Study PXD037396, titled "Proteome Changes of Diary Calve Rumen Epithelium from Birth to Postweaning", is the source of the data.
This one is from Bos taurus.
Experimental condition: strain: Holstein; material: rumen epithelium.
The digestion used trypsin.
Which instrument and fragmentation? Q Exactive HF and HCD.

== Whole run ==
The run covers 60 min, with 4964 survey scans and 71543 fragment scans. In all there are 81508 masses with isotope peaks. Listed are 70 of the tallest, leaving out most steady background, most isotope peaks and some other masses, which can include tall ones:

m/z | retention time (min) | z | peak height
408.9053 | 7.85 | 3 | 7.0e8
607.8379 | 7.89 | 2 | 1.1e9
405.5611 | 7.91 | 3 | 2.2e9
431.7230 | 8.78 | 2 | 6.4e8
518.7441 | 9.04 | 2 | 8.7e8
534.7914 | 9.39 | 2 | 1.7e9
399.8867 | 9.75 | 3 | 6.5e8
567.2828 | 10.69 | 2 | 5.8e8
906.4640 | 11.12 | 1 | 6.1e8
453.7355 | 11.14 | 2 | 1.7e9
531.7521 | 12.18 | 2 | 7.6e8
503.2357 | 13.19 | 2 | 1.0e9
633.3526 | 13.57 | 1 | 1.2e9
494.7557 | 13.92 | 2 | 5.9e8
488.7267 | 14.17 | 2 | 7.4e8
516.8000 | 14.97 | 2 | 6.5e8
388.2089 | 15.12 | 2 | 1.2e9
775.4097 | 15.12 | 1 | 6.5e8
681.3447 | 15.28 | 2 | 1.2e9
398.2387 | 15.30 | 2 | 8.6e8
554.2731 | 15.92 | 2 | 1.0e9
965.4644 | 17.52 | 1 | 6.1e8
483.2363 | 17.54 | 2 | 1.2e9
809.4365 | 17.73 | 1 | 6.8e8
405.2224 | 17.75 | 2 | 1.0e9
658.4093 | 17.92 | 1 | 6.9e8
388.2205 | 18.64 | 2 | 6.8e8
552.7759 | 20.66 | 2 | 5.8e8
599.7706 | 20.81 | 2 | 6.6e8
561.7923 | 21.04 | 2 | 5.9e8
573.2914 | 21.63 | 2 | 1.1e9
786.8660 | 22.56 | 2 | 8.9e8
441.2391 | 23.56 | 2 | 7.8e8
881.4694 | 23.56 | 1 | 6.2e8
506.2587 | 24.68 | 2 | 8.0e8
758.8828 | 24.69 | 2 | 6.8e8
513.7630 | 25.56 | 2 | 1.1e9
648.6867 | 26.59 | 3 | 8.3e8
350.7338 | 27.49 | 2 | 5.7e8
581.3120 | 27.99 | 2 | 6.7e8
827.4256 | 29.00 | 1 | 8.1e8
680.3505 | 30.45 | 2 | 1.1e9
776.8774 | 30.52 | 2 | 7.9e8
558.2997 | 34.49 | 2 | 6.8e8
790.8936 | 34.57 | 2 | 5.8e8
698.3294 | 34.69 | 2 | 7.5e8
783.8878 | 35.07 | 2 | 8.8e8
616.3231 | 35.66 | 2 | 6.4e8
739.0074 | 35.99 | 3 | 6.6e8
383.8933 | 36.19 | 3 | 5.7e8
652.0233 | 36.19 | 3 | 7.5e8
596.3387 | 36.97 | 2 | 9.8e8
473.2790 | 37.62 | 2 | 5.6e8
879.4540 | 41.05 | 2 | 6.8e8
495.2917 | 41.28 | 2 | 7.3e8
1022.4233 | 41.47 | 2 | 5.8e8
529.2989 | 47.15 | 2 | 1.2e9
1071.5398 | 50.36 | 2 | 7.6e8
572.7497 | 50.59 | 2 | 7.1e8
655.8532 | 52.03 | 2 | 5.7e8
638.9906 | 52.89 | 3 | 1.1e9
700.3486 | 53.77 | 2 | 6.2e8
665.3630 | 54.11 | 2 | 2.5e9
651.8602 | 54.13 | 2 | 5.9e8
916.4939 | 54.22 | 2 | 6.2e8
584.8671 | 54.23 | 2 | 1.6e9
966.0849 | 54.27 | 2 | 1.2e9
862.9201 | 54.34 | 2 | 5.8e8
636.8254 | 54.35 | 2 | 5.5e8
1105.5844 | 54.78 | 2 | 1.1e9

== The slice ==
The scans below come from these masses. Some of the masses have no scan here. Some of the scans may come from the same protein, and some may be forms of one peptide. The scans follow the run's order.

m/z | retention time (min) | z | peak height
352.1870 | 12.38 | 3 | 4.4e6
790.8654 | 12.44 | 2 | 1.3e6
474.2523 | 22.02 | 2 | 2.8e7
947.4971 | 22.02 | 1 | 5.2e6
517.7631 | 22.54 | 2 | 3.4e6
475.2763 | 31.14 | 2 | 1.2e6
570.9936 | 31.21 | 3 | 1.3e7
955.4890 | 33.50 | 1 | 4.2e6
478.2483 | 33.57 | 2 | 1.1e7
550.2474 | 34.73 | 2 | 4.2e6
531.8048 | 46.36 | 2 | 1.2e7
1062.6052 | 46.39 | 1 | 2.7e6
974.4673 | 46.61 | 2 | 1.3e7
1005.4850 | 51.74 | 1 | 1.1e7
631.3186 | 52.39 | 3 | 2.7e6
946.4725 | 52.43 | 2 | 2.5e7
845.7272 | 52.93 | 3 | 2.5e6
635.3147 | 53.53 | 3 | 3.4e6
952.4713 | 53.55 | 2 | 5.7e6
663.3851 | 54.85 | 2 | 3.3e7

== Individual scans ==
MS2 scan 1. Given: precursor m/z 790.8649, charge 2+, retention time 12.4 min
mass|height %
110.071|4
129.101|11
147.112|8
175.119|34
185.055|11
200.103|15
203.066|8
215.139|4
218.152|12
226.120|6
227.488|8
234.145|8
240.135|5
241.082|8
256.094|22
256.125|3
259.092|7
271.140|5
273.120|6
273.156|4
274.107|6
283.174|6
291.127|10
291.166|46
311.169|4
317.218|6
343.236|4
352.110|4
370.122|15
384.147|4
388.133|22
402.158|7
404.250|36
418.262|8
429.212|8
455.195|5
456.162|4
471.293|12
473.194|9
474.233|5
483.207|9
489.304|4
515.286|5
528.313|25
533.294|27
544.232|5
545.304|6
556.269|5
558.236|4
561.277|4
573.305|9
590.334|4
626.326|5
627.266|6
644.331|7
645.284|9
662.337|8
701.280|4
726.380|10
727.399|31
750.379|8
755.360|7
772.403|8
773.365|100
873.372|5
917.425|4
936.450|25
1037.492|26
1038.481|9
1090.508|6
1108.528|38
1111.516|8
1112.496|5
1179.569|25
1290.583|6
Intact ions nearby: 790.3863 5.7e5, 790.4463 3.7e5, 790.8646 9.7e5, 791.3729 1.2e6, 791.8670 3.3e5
Possible peptides: {"DSAQAATGEC[+57.0215]TATVAK": "99%"}
From: Kininogen-1 (KNG1, P01044)
Assigned peaks: 1108.528 -> y11 | 1037.492 -> y10 | 936.450 -> y9 | 1179.569 -> y12 | 256.094 -> b3-H2O | 471.293 -> y5-H2O | 218.152 -> y2 | 185.055 -> b2-H2O | 129.101 -> y1-H2O | 645.284 -> b7 | 473.194 -> b5 | 418.262 -> y4 | 203.066 -> b2 | 147.112 -> y1 | 750.379 -> y7 | 402.158 -> b4 | 274.107 -> b3 | 1290.583 -> y13-NH3 | 1090.508 -> y11-H2O | 627.266 -> b7-H2O | 317.218 -> y3 | 271.140 -> internal AQA | 544.232 -> b6 | 455.195 -> b5-H2O | 384.147 -> b4-H2O | 489.304 -> y5

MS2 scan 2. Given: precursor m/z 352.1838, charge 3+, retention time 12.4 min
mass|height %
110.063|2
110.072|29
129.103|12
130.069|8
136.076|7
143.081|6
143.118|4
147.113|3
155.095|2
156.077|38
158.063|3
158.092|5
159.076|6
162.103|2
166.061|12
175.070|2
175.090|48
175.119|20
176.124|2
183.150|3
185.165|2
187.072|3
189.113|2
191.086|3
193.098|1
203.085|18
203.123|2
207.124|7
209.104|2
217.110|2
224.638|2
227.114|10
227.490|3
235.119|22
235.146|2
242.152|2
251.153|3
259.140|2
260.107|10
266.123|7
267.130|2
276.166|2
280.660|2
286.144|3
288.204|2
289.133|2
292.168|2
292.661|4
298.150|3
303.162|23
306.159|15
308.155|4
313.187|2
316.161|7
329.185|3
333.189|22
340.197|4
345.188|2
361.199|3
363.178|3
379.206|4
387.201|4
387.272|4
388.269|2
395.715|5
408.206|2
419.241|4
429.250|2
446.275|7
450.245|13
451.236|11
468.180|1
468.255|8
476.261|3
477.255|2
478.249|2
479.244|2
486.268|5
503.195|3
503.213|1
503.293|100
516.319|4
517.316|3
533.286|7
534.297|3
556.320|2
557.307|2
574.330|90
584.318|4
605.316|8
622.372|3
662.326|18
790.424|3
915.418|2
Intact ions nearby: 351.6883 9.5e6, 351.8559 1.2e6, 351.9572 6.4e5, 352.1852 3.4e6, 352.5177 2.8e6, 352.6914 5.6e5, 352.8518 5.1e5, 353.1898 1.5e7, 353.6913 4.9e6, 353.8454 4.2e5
Possible peptides: {"TYKENIMR": "90%"}
From: UDP-glucuronosyltransferase (UGT1A6, F6RHS8)
Assigned peaks: 175.119 -> y1 | 662.326 -> y5 | 306.159 -> y2 | 136.076 -> Imm-Y | 533.286 -> y4 | 158.092 -> y1-NH3 | 395.715 -> y6^2 | 387.201 -> y6-NH3^2 | 419.241 -> y3 | 790.424 -> y6 | 289.133 -> y2-NH3 | 176.124 -> y1 iso1

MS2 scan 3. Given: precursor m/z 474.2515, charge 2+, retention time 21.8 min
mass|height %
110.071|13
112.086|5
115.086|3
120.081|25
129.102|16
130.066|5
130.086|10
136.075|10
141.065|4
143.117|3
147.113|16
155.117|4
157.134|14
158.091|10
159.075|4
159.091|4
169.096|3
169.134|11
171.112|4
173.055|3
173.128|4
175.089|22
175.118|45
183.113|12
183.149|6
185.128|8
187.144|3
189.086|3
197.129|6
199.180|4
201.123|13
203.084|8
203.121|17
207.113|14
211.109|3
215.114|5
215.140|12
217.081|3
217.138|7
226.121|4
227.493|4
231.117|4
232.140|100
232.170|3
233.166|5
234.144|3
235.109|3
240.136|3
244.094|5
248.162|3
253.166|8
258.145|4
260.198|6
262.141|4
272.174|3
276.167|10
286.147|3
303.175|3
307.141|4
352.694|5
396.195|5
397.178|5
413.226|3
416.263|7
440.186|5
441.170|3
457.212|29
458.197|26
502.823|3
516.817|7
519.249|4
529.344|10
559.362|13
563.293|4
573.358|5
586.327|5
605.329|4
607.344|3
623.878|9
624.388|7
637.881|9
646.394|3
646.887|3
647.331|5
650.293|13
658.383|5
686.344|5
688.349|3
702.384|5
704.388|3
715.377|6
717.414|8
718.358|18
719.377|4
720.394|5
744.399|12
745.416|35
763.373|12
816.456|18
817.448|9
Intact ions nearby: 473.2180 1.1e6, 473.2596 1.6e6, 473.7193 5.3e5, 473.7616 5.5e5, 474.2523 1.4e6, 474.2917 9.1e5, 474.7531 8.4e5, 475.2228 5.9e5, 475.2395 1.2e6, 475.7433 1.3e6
Possible peptides: {"MASELLQR": "99%"}
From: UDP-glucuronosyltransferase (UGT1A6, F6RHS8)
Assigned peaks: 175.118 -> y1 | 745.416 -> y6 | 175.089 -> a2 | 816.456 -> y7 | 158.091 -> y1-NH3 | 529.344 -> y4 | 203.084 -> b2 | 416.263 -> y3 | 112.086 -> Imm-R-NH3 | 658.383 -> y5 | 286.147 -> y2-NH3 | 303.175 -> y2

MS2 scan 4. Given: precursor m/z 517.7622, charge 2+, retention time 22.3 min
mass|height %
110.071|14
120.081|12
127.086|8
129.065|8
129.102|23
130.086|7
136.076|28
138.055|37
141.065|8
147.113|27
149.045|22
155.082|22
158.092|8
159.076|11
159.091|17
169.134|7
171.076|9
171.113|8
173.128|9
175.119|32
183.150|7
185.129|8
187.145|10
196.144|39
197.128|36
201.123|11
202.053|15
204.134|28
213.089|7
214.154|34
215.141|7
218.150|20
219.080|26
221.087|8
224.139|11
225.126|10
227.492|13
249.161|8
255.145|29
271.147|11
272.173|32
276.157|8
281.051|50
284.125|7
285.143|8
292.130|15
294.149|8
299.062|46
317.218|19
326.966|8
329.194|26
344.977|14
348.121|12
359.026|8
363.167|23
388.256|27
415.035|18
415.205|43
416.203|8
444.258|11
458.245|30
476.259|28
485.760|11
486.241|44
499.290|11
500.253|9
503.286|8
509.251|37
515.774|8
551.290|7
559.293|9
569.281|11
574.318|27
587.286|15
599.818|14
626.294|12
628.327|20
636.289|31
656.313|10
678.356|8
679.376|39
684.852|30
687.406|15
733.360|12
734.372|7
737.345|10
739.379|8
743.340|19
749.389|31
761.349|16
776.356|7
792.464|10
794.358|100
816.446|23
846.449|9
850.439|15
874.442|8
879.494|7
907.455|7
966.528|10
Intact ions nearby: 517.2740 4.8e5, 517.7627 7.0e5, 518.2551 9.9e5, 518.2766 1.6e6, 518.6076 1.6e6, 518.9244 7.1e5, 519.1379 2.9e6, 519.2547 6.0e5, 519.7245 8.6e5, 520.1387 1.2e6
Possible peptides: {"AM[+15.9949]EIADALGK": "90%"}
From: UDP-glucuronosyltransferase (UGT1A6, F6RHS8)
Assigned peaks: 509.251 -> p-NH3^2 | 204.134 -> y2 | 388.256 -> y4 | 147.113 -> y1 | 574.318 -> y6 | 219.080 -> b2 | 816.446 -> y8 | 129.102 -> y1-H2O | 155.082 -> b2-CH4SO | 317.218 -> y3 | 687.406 -> y7 | 348.121 -> b3 | 503.286 -> y5 | 130.086 -> y1-NH3 | 284.125 -> b3-CH4SO

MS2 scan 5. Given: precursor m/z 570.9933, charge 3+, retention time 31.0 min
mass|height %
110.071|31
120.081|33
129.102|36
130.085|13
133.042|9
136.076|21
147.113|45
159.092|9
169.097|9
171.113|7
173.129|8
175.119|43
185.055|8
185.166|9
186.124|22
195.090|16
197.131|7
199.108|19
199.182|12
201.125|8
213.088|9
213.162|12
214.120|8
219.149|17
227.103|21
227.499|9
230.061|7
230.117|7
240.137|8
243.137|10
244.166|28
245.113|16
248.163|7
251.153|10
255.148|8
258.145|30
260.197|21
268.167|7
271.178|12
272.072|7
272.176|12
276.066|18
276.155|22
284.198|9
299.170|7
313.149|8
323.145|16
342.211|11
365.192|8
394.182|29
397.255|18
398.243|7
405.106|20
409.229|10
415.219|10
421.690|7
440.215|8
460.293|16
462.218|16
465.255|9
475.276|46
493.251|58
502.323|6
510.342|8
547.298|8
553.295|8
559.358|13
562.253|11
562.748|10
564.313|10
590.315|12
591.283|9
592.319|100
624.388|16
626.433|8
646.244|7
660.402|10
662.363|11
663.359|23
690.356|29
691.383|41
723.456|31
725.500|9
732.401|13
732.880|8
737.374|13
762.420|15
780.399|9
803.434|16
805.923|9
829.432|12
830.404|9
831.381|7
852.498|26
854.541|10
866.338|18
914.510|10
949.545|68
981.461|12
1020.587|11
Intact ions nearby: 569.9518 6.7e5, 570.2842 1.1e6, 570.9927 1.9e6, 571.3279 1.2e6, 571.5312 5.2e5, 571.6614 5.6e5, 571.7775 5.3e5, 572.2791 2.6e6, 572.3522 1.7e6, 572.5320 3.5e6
Possible peptides: {"GHQAVVVAPEVNLHIK": "99%"}
From: UDP-glucuronosyltransferase (UGT1A6, F6RHS8)
Assigned peaks: 592.319 -> b6 | 949.545 -> y8 | 493.251 -> b5 | 475.276 -> y8^2 | 147.113 -> y1 | 691.383 -> b7 | 129.102 -> y1-H2O | 110.071 -> Imm-H | 723.456 -> y6 | 394.182 -> b4 | 690.356 -> internal PEVNLH | 852.498 -> y7 | 260.197 -> y2 | 397.255 -> y3 | 195.090 -> b2 | 323.145 -> b3 | 624.388 -> y5 | 762.420 -> b8 | 130.085 -> y1-NH3 | 1020.587 -> y9 | 465.255 -> a5 | 553.295 -> internal PEVNL | 510.342 -> y4 | 365.192 -> internal NLH | 440.215 -> internal PEVN | 299.170 -> internal QAV | 268.167 -> internal VAP

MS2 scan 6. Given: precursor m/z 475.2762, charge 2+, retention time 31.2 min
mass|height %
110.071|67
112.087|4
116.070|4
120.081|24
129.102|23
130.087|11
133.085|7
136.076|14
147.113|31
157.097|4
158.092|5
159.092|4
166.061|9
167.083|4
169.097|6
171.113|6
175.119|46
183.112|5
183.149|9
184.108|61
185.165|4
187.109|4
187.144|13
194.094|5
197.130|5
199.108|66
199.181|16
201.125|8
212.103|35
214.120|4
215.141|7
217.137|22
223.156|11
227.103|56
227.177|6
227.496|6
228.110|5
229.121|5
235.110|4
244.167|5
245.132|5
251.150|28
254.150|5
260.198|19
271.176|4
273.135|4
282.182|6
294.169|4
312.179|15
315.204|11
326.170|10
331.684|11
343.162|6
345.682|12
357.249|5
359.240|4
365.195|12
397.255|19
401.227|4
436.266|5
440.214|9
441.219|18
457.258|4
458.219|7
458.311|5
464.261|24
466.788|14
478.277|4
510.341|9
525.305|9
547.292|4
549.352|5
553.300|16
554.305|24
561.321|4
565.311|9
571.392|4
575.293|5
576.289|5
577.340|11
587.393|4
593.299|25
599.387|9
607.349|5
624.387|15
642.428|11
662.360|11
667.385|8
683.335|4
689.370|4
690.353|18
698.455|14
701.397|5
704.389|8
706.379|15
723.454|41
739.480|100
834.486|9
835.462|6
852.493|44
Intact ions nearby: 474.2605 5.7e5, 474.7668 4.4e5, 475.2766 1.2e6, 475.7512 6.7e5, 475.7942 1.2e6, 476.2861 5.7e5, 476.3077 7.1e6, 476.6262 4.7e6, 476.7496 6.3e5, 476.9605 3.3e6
Relative to scan 5, the neutral mass is about 761.42 Da lighter. Shared peaks include that scan's y1, y2, y3, y4, y5, y6 and y7.
Possible peptides: {"PEVNLHIK": "99%"}
From: UDP-glucuronosyltransferase (UGT1A6, F6RHS8)
Assigned peaks: 110.071 -> Imm-H | 199.108 -> a2 | 227.103 -> b2 | 852.493 -> y7 | 723.454 -> y6 | 147.113 -> y1 | 464.261 -> internal VNLH | 129.102 -> y1-H2O | 397.255 -> y3 | 260.198 -> y2 | 690.353 -> b6 | 553.300 -> b5 | 624.387 -> y5 | 365.195 -> internal NLH | 345.682 -> b6^2 | 130.087 -> y1-NH3 | 662.360 -> a6 | 326.170 -> b3 | 525.305 -> a5 | 440.214 -> b4 | 834.486 -> y7-H2O | 510.341 -> y4 | 835.462 -> y7-NH3 | 343.162 -> internal EVN | 607.349 -> y5-NH3 | 478.277 -> internal NLHI

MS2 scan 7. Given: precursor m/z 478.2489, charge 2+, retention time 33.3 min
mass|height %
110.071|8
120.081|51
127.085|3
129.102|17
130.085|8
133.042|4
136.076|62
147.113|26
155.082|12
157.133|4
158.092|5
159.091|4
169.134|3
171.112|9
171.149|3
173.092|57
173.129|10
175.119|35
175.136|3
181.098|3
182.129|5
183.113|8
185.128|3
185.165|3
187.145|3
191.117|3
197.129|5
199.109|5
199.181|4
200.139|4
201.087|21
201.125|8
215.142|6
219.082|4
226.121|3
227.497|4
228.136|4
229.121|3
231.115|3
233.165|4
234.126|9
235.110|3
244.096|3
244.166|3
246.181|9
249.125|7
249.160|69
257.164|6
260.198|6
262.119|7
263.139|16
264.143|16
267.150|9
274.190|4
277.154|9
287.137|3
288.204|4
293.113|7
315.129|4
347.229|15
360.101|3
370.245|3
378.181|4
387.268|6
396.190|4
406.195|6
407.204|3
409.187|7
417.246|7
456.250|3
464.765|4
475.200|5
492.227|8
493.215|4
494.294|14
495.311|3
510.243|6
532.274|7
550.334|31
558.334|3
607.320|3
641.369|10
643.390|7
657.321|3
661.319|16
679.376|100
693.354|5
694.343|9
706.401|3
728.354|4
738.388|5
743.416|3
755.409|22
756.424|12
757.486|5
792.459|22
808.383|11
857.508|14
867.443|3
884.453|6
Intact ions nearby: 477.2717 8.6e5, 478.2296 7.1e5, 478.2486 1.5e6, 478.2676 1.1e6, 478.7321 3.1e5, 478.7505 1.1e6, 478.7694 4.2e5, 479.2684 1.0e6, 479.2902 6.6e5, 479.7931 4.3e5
Possible peptides: {"AENFFTVK": "99%"}
From: UDP-glucuronosyltransferase (UGT1A6, F6RHS8)
Assigned peaks: 173.092 -> a2 | 120.081 -> Imm-F | 147.113 -> y1 | 755.409 -> y6 | 201.087 -> b2 | 129.102 -> y1-H2O | 347.229 -> y3 | 494.294 -> y4 | 641.369 -> y5 | 246.181 -> y2 | 130.085 -> y1-NH3 | 409.187 -> internal NFF | 884.453 -> y7 | 738.388 -> y6-NH3 | 315.129 -> b3 | 378.181 -> internal FFT-H2O | 396.190 -> internal FFT | 287.137 -> a3
Apparently also in the isolation window: YIEYLVR, 2+, precursor 478.27. Ions: 175.119 -> y1 | 274.190 -> y2 | 277.154 -> b2 | 406.195 -> b3 | 550.334 -> y4 | 679.376 -> y5 | 792.459 -> y6

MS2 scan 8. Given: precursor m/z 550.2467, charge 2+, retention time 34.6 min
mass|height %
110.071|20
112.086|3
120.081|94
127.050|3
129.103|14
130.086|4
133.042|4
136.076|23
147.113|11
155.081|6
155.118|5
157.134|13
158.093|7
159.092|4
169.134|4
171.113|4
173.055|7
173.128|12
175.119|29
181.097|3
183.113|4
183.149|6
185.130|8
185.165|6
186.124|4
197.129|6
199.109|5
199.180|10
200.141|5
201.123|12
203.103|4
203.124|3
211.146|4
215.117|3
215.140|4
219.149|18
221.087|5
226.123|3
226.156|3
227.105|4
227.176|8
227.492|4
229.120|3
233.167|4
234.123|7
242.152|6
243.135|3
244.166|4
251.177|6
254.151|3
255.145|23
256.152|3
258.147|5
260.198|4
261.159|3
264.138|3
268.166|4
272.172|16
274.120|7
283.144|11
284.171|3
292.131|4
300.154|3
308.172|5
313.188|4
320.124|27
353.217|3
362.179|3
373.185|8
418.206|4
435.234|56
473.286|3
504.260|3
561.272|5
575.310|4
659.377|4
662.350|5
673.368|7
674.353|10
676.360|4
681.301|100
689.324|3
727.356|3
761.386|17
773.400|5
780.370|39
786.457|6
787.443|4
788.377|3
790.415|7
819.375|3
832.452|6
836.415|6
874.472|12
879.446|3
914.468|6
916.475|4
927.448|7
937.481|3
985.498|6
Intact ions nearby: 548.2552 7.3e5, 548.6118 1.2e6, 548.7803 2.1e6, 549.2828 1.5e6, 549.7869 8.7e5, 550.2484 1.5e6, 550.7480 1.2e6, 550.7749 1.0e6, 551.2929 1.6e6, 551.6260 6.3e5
Possible peptides: {"GDFVMDYPR": "99%"}
From: UDP-glucuronosyltransferase (UGT1A6, F6RHS8)
Assigned peaks: 681.301 -> y5 | 120.081 -> Imm-F | 435.234 -> y3 | 780.370 -> y6 | 175.119 -> y1 | 320.124 -> b3 | 136.076 -> Imm-Y | 255.145 -> y2-NH3 | 272.172 -> y2 | 158.093 -> y1-NH3 | 927.448 -> y7 | 173.055 -> b2 | 418.206 -> y3-NH3 | 292.131 -> a3 | 112.086 -> Imm-R-NH3

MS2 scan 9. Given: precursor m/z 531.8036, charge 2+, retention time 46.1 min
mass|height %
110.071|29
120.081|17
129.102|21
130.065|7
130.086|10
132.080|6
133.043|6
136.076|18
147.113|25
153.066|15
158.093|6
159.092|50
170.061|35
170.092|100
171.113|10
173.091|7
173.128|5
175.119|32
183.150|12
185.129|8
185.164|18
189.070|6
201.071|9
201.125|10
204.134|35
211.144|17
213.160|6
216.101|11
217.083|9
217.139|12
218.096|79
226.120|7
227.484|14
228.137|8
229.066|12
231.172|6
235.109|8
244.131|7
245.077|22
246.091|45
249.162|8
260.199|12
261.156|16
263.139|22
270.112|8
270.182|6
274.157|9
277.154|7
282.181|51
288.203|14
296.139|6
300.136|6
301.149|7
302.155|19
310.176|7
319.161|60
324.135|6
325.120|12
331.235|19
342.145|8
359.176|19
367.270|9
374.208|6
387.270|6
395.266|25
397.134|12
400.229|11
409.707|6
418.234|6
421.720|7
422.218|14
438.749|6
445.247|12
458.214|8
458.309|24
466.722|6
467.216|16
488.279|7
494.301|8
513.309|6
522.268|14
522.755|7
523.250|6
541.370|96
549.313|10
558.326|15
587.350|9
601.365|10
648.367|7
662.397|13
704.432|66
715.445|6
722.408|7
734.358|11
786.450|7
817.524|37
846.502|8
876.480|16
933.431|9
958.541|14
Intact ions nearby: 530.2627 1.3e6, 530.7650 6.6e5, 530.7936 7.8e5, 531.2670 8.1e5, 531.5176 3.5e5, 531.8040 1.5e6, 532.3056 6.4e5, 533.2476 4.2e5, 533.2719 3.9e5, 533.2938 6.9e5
Possible peptides: {"NMLYPLALK": "99%"}
From: UDP-glucuronosyltransferase (UGT1A6, F6RHS8)
Assigned peaks: 541.370 -> y5 | 218.096 -> a2 | 704.432 -> y6 | 282.181 -> internal PLA | 246.091 -> b2 | 817.524 -> y7 | 147.113 -> y1 | 395.266 -> internal PLAL | 129.102 -> y1-H2O | 331.235 -> y3 | 359.176 -> b3 | 136.076 -> Imm-Y | 260.199 -> y2 | 229.066 -> b2-NH3 | 445.247 -> internal YPLA | 130.086 -> y1-NH3 | 342.145 -> b3-NH3 | 374.208 -> internal LYP

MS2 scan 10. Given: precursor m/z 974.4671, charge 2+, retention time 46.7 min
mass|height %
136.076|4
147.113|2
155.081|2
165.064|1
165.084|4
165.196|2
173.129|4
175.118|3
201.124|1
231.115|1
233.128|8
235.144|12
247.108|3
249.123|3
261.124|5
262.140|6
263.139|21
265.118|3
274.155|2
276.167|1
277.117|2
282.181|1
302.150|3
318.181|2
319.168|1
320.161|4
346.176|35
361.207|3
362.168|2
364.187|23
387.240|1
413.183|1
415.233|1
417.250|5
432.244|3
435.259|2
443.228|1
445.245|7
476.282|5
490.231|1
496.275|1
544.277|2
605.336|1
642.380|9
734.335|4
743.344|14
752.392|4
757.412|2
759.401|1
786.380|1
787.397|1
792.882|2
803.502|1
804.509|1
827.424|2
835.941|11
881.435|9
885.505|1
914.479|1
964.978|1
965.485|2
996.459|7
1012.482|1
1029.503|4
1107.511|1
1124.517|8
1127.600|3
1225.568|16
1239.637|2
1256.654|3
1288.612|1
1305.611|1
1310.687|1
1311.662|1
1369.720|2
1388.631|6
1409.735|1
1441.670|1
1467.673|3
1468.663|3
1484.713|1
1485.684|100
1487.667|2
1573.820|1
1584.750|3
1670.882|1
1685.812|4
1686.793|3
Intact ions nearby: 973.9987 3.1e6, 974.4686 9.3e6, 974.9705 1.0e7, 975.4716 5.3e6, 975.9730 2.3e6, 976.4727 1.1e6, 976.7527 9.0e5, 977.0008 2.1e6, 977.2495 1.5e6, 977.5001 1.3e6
Possible peptides: {"VYTVPYTQDEFESITR": "99%"}
From: UDP-glucuronosyltransferase (UGT1A6, F6RHS8)
Assigned peaks: 1485.684 -> y12 | 346.176 -> b3-H2O | 364.187 -> b3 | 263.139 -> b2 | 1225.568 -> y10 | 743.344 -> y12^2 | 235.144 -> a2 | 881.435 -> y7 | 233.128 -> internal PY-CO | 1124.517 -> y9 | 996.459 -> y8 | 445.245 -> b4-H2O | 1388.631 -> y11 | 476.282 -> y4 | 261.124 -> internal PY | 734.335 -> y12-H2O^2 | 1685.812 -> y14 | 173.129 -> internal TV-CO | 752.392 -> y6 | 136.076 -> Imm-Y | 1468.663 -> y12-NH3 | 175.118 -> y1 | 249.123 -> internal EF-CO | 247.108 -> internal YT-H2O | 1467.673 -> y12-H2O | 1584.750 -> y13 | 265.118 -> internal YT | 277.117 -> internal EF | 362.168 -> internal PYT | 792.882 -> y13^2 | 276.167 -> y2 | 490.231 -> internal PYTQ | 201.124 -> internal TV

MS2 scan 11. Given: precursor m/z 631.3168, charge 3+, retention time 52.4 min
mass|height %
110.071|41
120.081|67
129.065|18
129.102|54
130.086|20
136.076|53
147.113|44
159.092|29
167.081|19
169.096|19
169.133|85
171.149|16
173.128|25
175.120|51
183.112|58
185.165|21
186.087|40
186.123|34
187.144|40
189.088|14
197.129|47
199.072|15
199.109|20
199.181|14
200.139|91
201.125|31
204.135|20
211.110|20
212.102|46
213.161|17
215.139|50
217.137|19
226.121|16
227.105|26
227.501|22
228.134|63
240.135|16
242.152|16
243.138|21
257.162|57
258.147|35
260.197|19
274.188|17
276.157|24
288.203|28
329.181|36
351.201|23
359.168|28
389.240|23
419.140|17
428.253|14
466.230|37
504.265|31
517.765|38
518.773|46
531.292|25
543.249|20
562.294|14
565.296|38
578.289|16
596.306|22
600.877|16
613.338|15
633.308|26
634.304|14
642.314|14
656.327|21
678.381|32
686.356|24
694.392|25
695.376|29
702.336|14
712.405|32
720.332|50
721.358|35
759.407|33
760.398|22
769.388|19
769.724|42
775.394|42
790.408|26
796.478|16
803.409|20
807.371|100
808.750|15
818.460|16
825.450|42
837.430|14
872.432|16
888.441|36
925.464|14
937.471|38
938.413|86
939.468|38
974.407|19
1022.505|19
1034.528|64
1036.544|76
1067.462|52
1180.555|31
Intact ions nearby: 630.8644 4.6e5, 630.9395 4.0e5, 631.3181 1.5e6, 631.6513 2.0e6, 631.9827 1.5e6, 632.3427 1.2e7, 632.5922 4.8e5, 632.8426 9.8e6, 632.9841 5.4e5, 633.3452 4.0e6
Possible peptides: {"GAGVTLNVLEMSSEDLEK": "99%"}
From: UDP-glucuronosyltransferase (UGT1A6, F6RHS8)
Assigned peaks: 807.371 -> y7 | 938.413 -> y8 | 228.134 -> internal AGV | 129.102 -> y1-H2O | 1067.462 -> y9 | 720.332 -> y6 | 147.113 -> y1 | 186.087 -> b3 | 329.181 -> internal TLN | 258.147 -> y2-H2O | 712.405 -> b8 | 1180.555 -> y10 | 504.265 -> y4 | 695.376 -> b8-NH3 | 633.308 -> y5 | 694.392 -> b8-H2O | 276.157 -> y2 | 389.240 -> y3 | 596.306 -> b7-NH3 | 130.086 -> y1-NH3 | 129.065 -> b2 | 419.140 -> internal SSED | 613.338 -> b7 | 428.253 -> internal VTLN | 702.336 -> y6-H2O

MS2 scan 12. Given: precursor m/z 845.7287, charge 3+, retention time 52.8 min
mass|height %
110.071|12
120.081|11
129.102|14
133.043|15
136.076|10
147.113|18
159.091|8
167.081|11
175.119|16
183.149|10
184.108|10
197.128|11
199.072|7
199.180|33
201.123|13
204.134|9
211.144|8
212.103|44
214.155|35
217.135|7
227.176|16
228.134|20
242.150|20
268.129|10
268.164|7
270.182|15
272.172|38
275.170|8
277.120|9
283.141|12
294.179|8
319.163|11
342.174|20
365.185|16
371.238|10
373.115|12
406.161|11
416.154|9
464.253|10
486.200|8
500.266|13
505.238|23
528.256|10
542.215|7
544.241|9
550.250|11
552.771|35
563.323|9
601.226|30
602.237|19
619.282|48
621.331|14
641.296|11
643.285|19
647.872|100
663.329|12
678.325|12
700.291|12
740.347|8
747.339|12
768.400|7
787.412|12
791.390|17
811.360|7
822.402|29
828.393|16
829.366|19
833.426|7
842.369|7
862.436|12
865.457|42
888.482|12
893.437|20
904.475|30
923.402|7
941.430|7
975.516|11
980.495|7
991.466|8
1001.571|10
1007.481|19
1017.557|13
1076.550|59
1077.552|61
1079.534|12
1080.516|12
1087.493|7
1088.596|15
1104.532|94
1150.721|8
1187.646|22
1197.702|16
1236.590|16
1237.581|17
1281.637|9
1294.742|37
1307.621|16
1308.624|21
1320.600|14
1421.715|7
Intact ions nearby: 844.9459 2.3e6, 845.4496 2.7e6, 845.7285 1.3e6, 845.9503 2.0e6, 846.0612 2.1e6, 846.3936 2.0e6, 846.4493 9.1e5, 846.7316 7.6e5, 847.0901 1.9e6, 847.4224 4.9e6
Possible peptides: {"QIPC[+57.0215]DLDVEGTAC[+57.0215]PNPFSYVPR": "98%"}
From: UDP-glucuronosyltransferase (UGT1A6, F6RHS8)
Assigned peaks: 1077.552 -> y9 iso1 | 1076.550 -> y9 | 865.457 -> y7 | 272.172 -> y2 | 214.155 -> a2 | 1308.624 -> y11 iso1 | 242.150 -> b2 | 1307.621 -> y11 | 1236.590 -> y10 | 175.119 -> y1 | 133.043 -> Imm-C(cam) | 621.331 -> y5 | 120.081 -> Imm-F | 136.076 -> Imm-Y | 371.238 -> y3 | 941.430 -> b8 | 768.400 -> y6 | 842.369 -> b7

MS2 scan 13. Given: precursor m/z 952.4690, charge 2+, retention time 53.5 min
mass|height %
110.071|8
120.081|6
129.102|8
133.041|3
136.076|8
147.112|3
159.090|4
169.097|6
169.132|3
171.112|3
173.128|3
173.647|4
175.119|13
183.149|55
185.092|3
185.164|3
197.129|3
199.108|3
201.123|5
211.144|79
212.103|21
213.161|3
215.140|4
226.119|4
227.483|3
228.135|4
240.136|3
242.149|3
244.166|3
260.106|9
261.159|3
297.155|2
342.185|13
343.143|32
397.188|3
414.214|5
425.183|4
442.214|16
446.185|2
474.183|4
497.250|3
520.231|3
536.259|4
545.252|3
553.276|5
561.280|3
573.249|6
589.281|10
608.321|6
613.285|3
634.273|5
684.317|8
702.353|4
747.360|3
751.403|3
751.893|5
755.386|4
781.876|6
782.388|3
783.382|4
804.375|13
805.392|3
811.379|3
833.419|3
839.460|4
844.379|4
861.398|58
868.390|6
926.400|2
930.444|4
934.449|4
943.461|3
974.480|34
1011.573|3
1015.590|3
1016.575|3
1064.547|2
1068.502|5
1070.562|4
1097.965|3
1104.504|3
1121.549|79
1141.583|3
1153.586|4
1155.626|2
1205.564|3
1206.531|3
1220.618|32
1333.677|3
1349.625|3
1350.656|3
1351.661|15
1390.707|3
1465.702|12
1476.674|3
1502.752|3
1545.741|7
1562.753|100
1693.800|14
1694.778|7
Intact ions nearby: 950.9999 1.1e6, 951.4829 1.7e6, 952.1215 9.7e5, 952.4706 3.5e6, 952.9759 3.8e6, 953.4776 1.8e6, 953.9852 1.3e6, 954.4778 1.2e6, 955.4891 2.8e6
Possible peptides: {"PIMPNMVFIGGINC[+57.0215]ANR": "99%"}
From: UDP-glucuronosyltransferase (UGT1A6, F6RHS8)
Assigned peaks: 1562.753 -> y14 | 1121.549 -> y10 | 211.144 -> b2 | 861.398 -> y8 | 183.149 -> a2 | 974.480 -> y9 | 1220.618 -> y11 | 343.143 -> internal MPN | 212.103 -> internal PN | 442.214 -> internal PNMV | 1351.661 -> y12 | 1693.800 -> y15 | 342.185 -> b3 | 175.119 -> y1 | 804.375 -> y7 | 1465.702 -> y13 | 589.281 -> internal PNMVF | 684.317 -> b6 | 1545.741 -> y14-NH3 | 120.081 -> Imm-F | 781.876 -> y14^2 | 553.276 -> b5 | 634.273 -> y5 | 930.444 -> b8 | 536.259 -> b5-NH3 | 228.135 -> internal IN | 783.382 -> b7 | 844.379 -> y8-NH3 | 474.183 -> internal MPNM | 171.112 -> internal IG | 133.041 -> Imm-C(cam) | 943.461 -> p-H2O^2 | 261.159 -> internal FI | 561.280 -> y10^2 | 520.231 -> y4 | 747.360 -> y6

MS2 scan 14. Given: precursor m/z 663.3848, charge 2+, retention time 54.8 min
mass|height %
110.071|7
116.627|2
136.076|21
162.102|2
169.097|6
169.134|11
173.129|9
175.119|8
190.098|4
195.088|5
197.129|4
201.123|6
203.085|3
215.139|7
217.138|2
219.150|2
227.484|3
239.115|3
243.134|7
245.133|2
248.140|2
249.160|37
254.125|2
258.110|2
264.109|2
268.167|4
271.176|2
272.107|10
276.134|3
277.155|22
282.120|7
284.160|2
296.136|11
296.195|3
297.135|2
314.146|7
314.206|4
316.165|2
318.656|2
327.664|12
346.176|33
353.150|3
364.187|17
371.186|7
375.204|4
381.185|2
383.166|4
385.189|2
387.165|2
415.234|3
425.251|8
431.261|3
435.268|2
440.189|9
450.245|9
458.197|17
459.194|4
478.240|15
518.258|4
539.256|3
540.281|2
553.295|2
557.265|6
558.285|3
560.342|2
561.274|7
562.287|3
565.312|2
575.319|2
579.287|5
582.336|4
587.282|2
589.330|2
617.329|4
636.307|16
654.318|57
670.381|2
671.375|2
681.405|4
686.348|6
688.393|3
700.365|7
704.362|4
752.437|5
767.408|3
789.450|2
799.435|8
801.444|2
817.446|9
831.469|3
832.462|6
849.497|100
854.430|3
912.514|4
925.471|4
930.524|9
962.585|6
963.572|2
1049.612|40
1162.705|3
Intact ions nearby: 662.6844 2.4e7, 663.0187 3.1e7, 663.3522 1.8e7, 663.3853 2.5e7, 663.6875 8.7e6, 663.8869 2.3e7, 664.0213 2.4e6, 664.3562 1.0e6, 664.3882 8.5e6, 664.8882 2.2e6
Possible peptides: {"YLSIPAVFFLR": "99%"}
From: UDP-glucuronosyltransferase (UGT1A6, F6RHS8)
Assigned peaks: 849.497 -> y7 | 1049.612 -> y9 | 249.160 -> a2 | 346.176 -> b3-H2O | 277.155 -> b2 | 136.076 -> Imm-Y | 364.187 -> b3 | 173.129 -> internal LS-CO | 425.251 -> y7^2 | 175.119 -> y1 | 962.585 -> y8 | 169.097 -> internal PA | 201.123 -> internal LS | 832.462 -> y7-NH3 | 752.437 -> y6 | 268.167 -> internal PAV | 681.405 -> y5 | 582.336 -> y4 | 314.206 -> internal LSI | 415.234 -> internal PAVF | 1162.705 -> y10 | 296.195 -> internal LSI-H2O | 435.268 -> y3 | 271.176 -> y2-NH3 | 565.312 -> y4-NH3

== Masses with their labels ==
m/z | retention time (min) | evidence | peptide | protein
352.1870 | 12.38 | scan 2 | TYKENIMR | UGT1A6
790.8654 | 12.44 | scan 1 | DSAQAATGEC[+57.0215]TATVAK | KNG1
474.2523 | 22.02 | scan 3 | MASELLQR | UGT1A6
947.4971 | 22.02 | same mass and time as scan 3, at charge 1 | MASELLQR | UGT1A6
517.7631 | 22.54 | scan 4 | AM[+15.9949]EIADALGK | UGT1A6
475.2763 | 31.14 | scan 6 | PEVNLHIK | UGT1A6
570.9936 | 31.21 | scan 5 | GHQAVVVAPEVNLHIK | UGT1A6
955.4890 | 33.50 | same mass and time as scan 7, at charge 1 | AENFFTVK | UGT1A6
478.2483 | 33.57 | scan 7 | AENFFTVK | UGT1A6
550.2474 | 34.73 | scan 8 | GDFVMDYPR | UGT1A6
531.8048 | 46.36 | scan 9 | NMLYPLALK | UGT1A6
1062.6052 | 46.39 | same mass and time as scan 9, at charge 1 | NMLYPLALK | UGT1A6
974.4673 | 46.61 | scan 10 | VYTVPYTQDEFESITR | UGT1A6
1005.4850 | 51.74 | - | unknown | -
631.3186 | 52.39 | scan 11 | GAGVTLNVLEMSSEDLEK | UGT1A6
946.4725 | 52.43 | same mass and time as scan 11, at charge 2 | GAGVTLNVLEMSSEDLEK | UGT1A6
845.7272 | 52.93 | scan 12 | QIPC[+57.0215]DLDVEGTAC[+57.0215]PNPFSYVPR | UGT1A6
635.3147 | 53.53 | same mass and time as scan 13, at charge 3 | PIMPNMVFIGGINC[+57.0215]ANR | UGT1A6
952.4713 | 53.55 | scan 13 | PIMPNMVFIGGINC[+57.0215]ANR | UGT1A6
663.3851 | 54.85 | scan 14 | YLSIPAVFFLR | UGT1A6

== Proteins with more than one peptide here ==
- Scans 2, 3, 4, 5, 6, 7, 8, 9, 10, 11, 12, 13 and 14: 13 peptides of UDP-glucuronosyltransferase (UGT1A6, F6RHS8). These scans cover residues 54-93, 163-195, 212-220, 233-240, 258-283, 319-328, 408-425 and 435-442 of its 533 residues.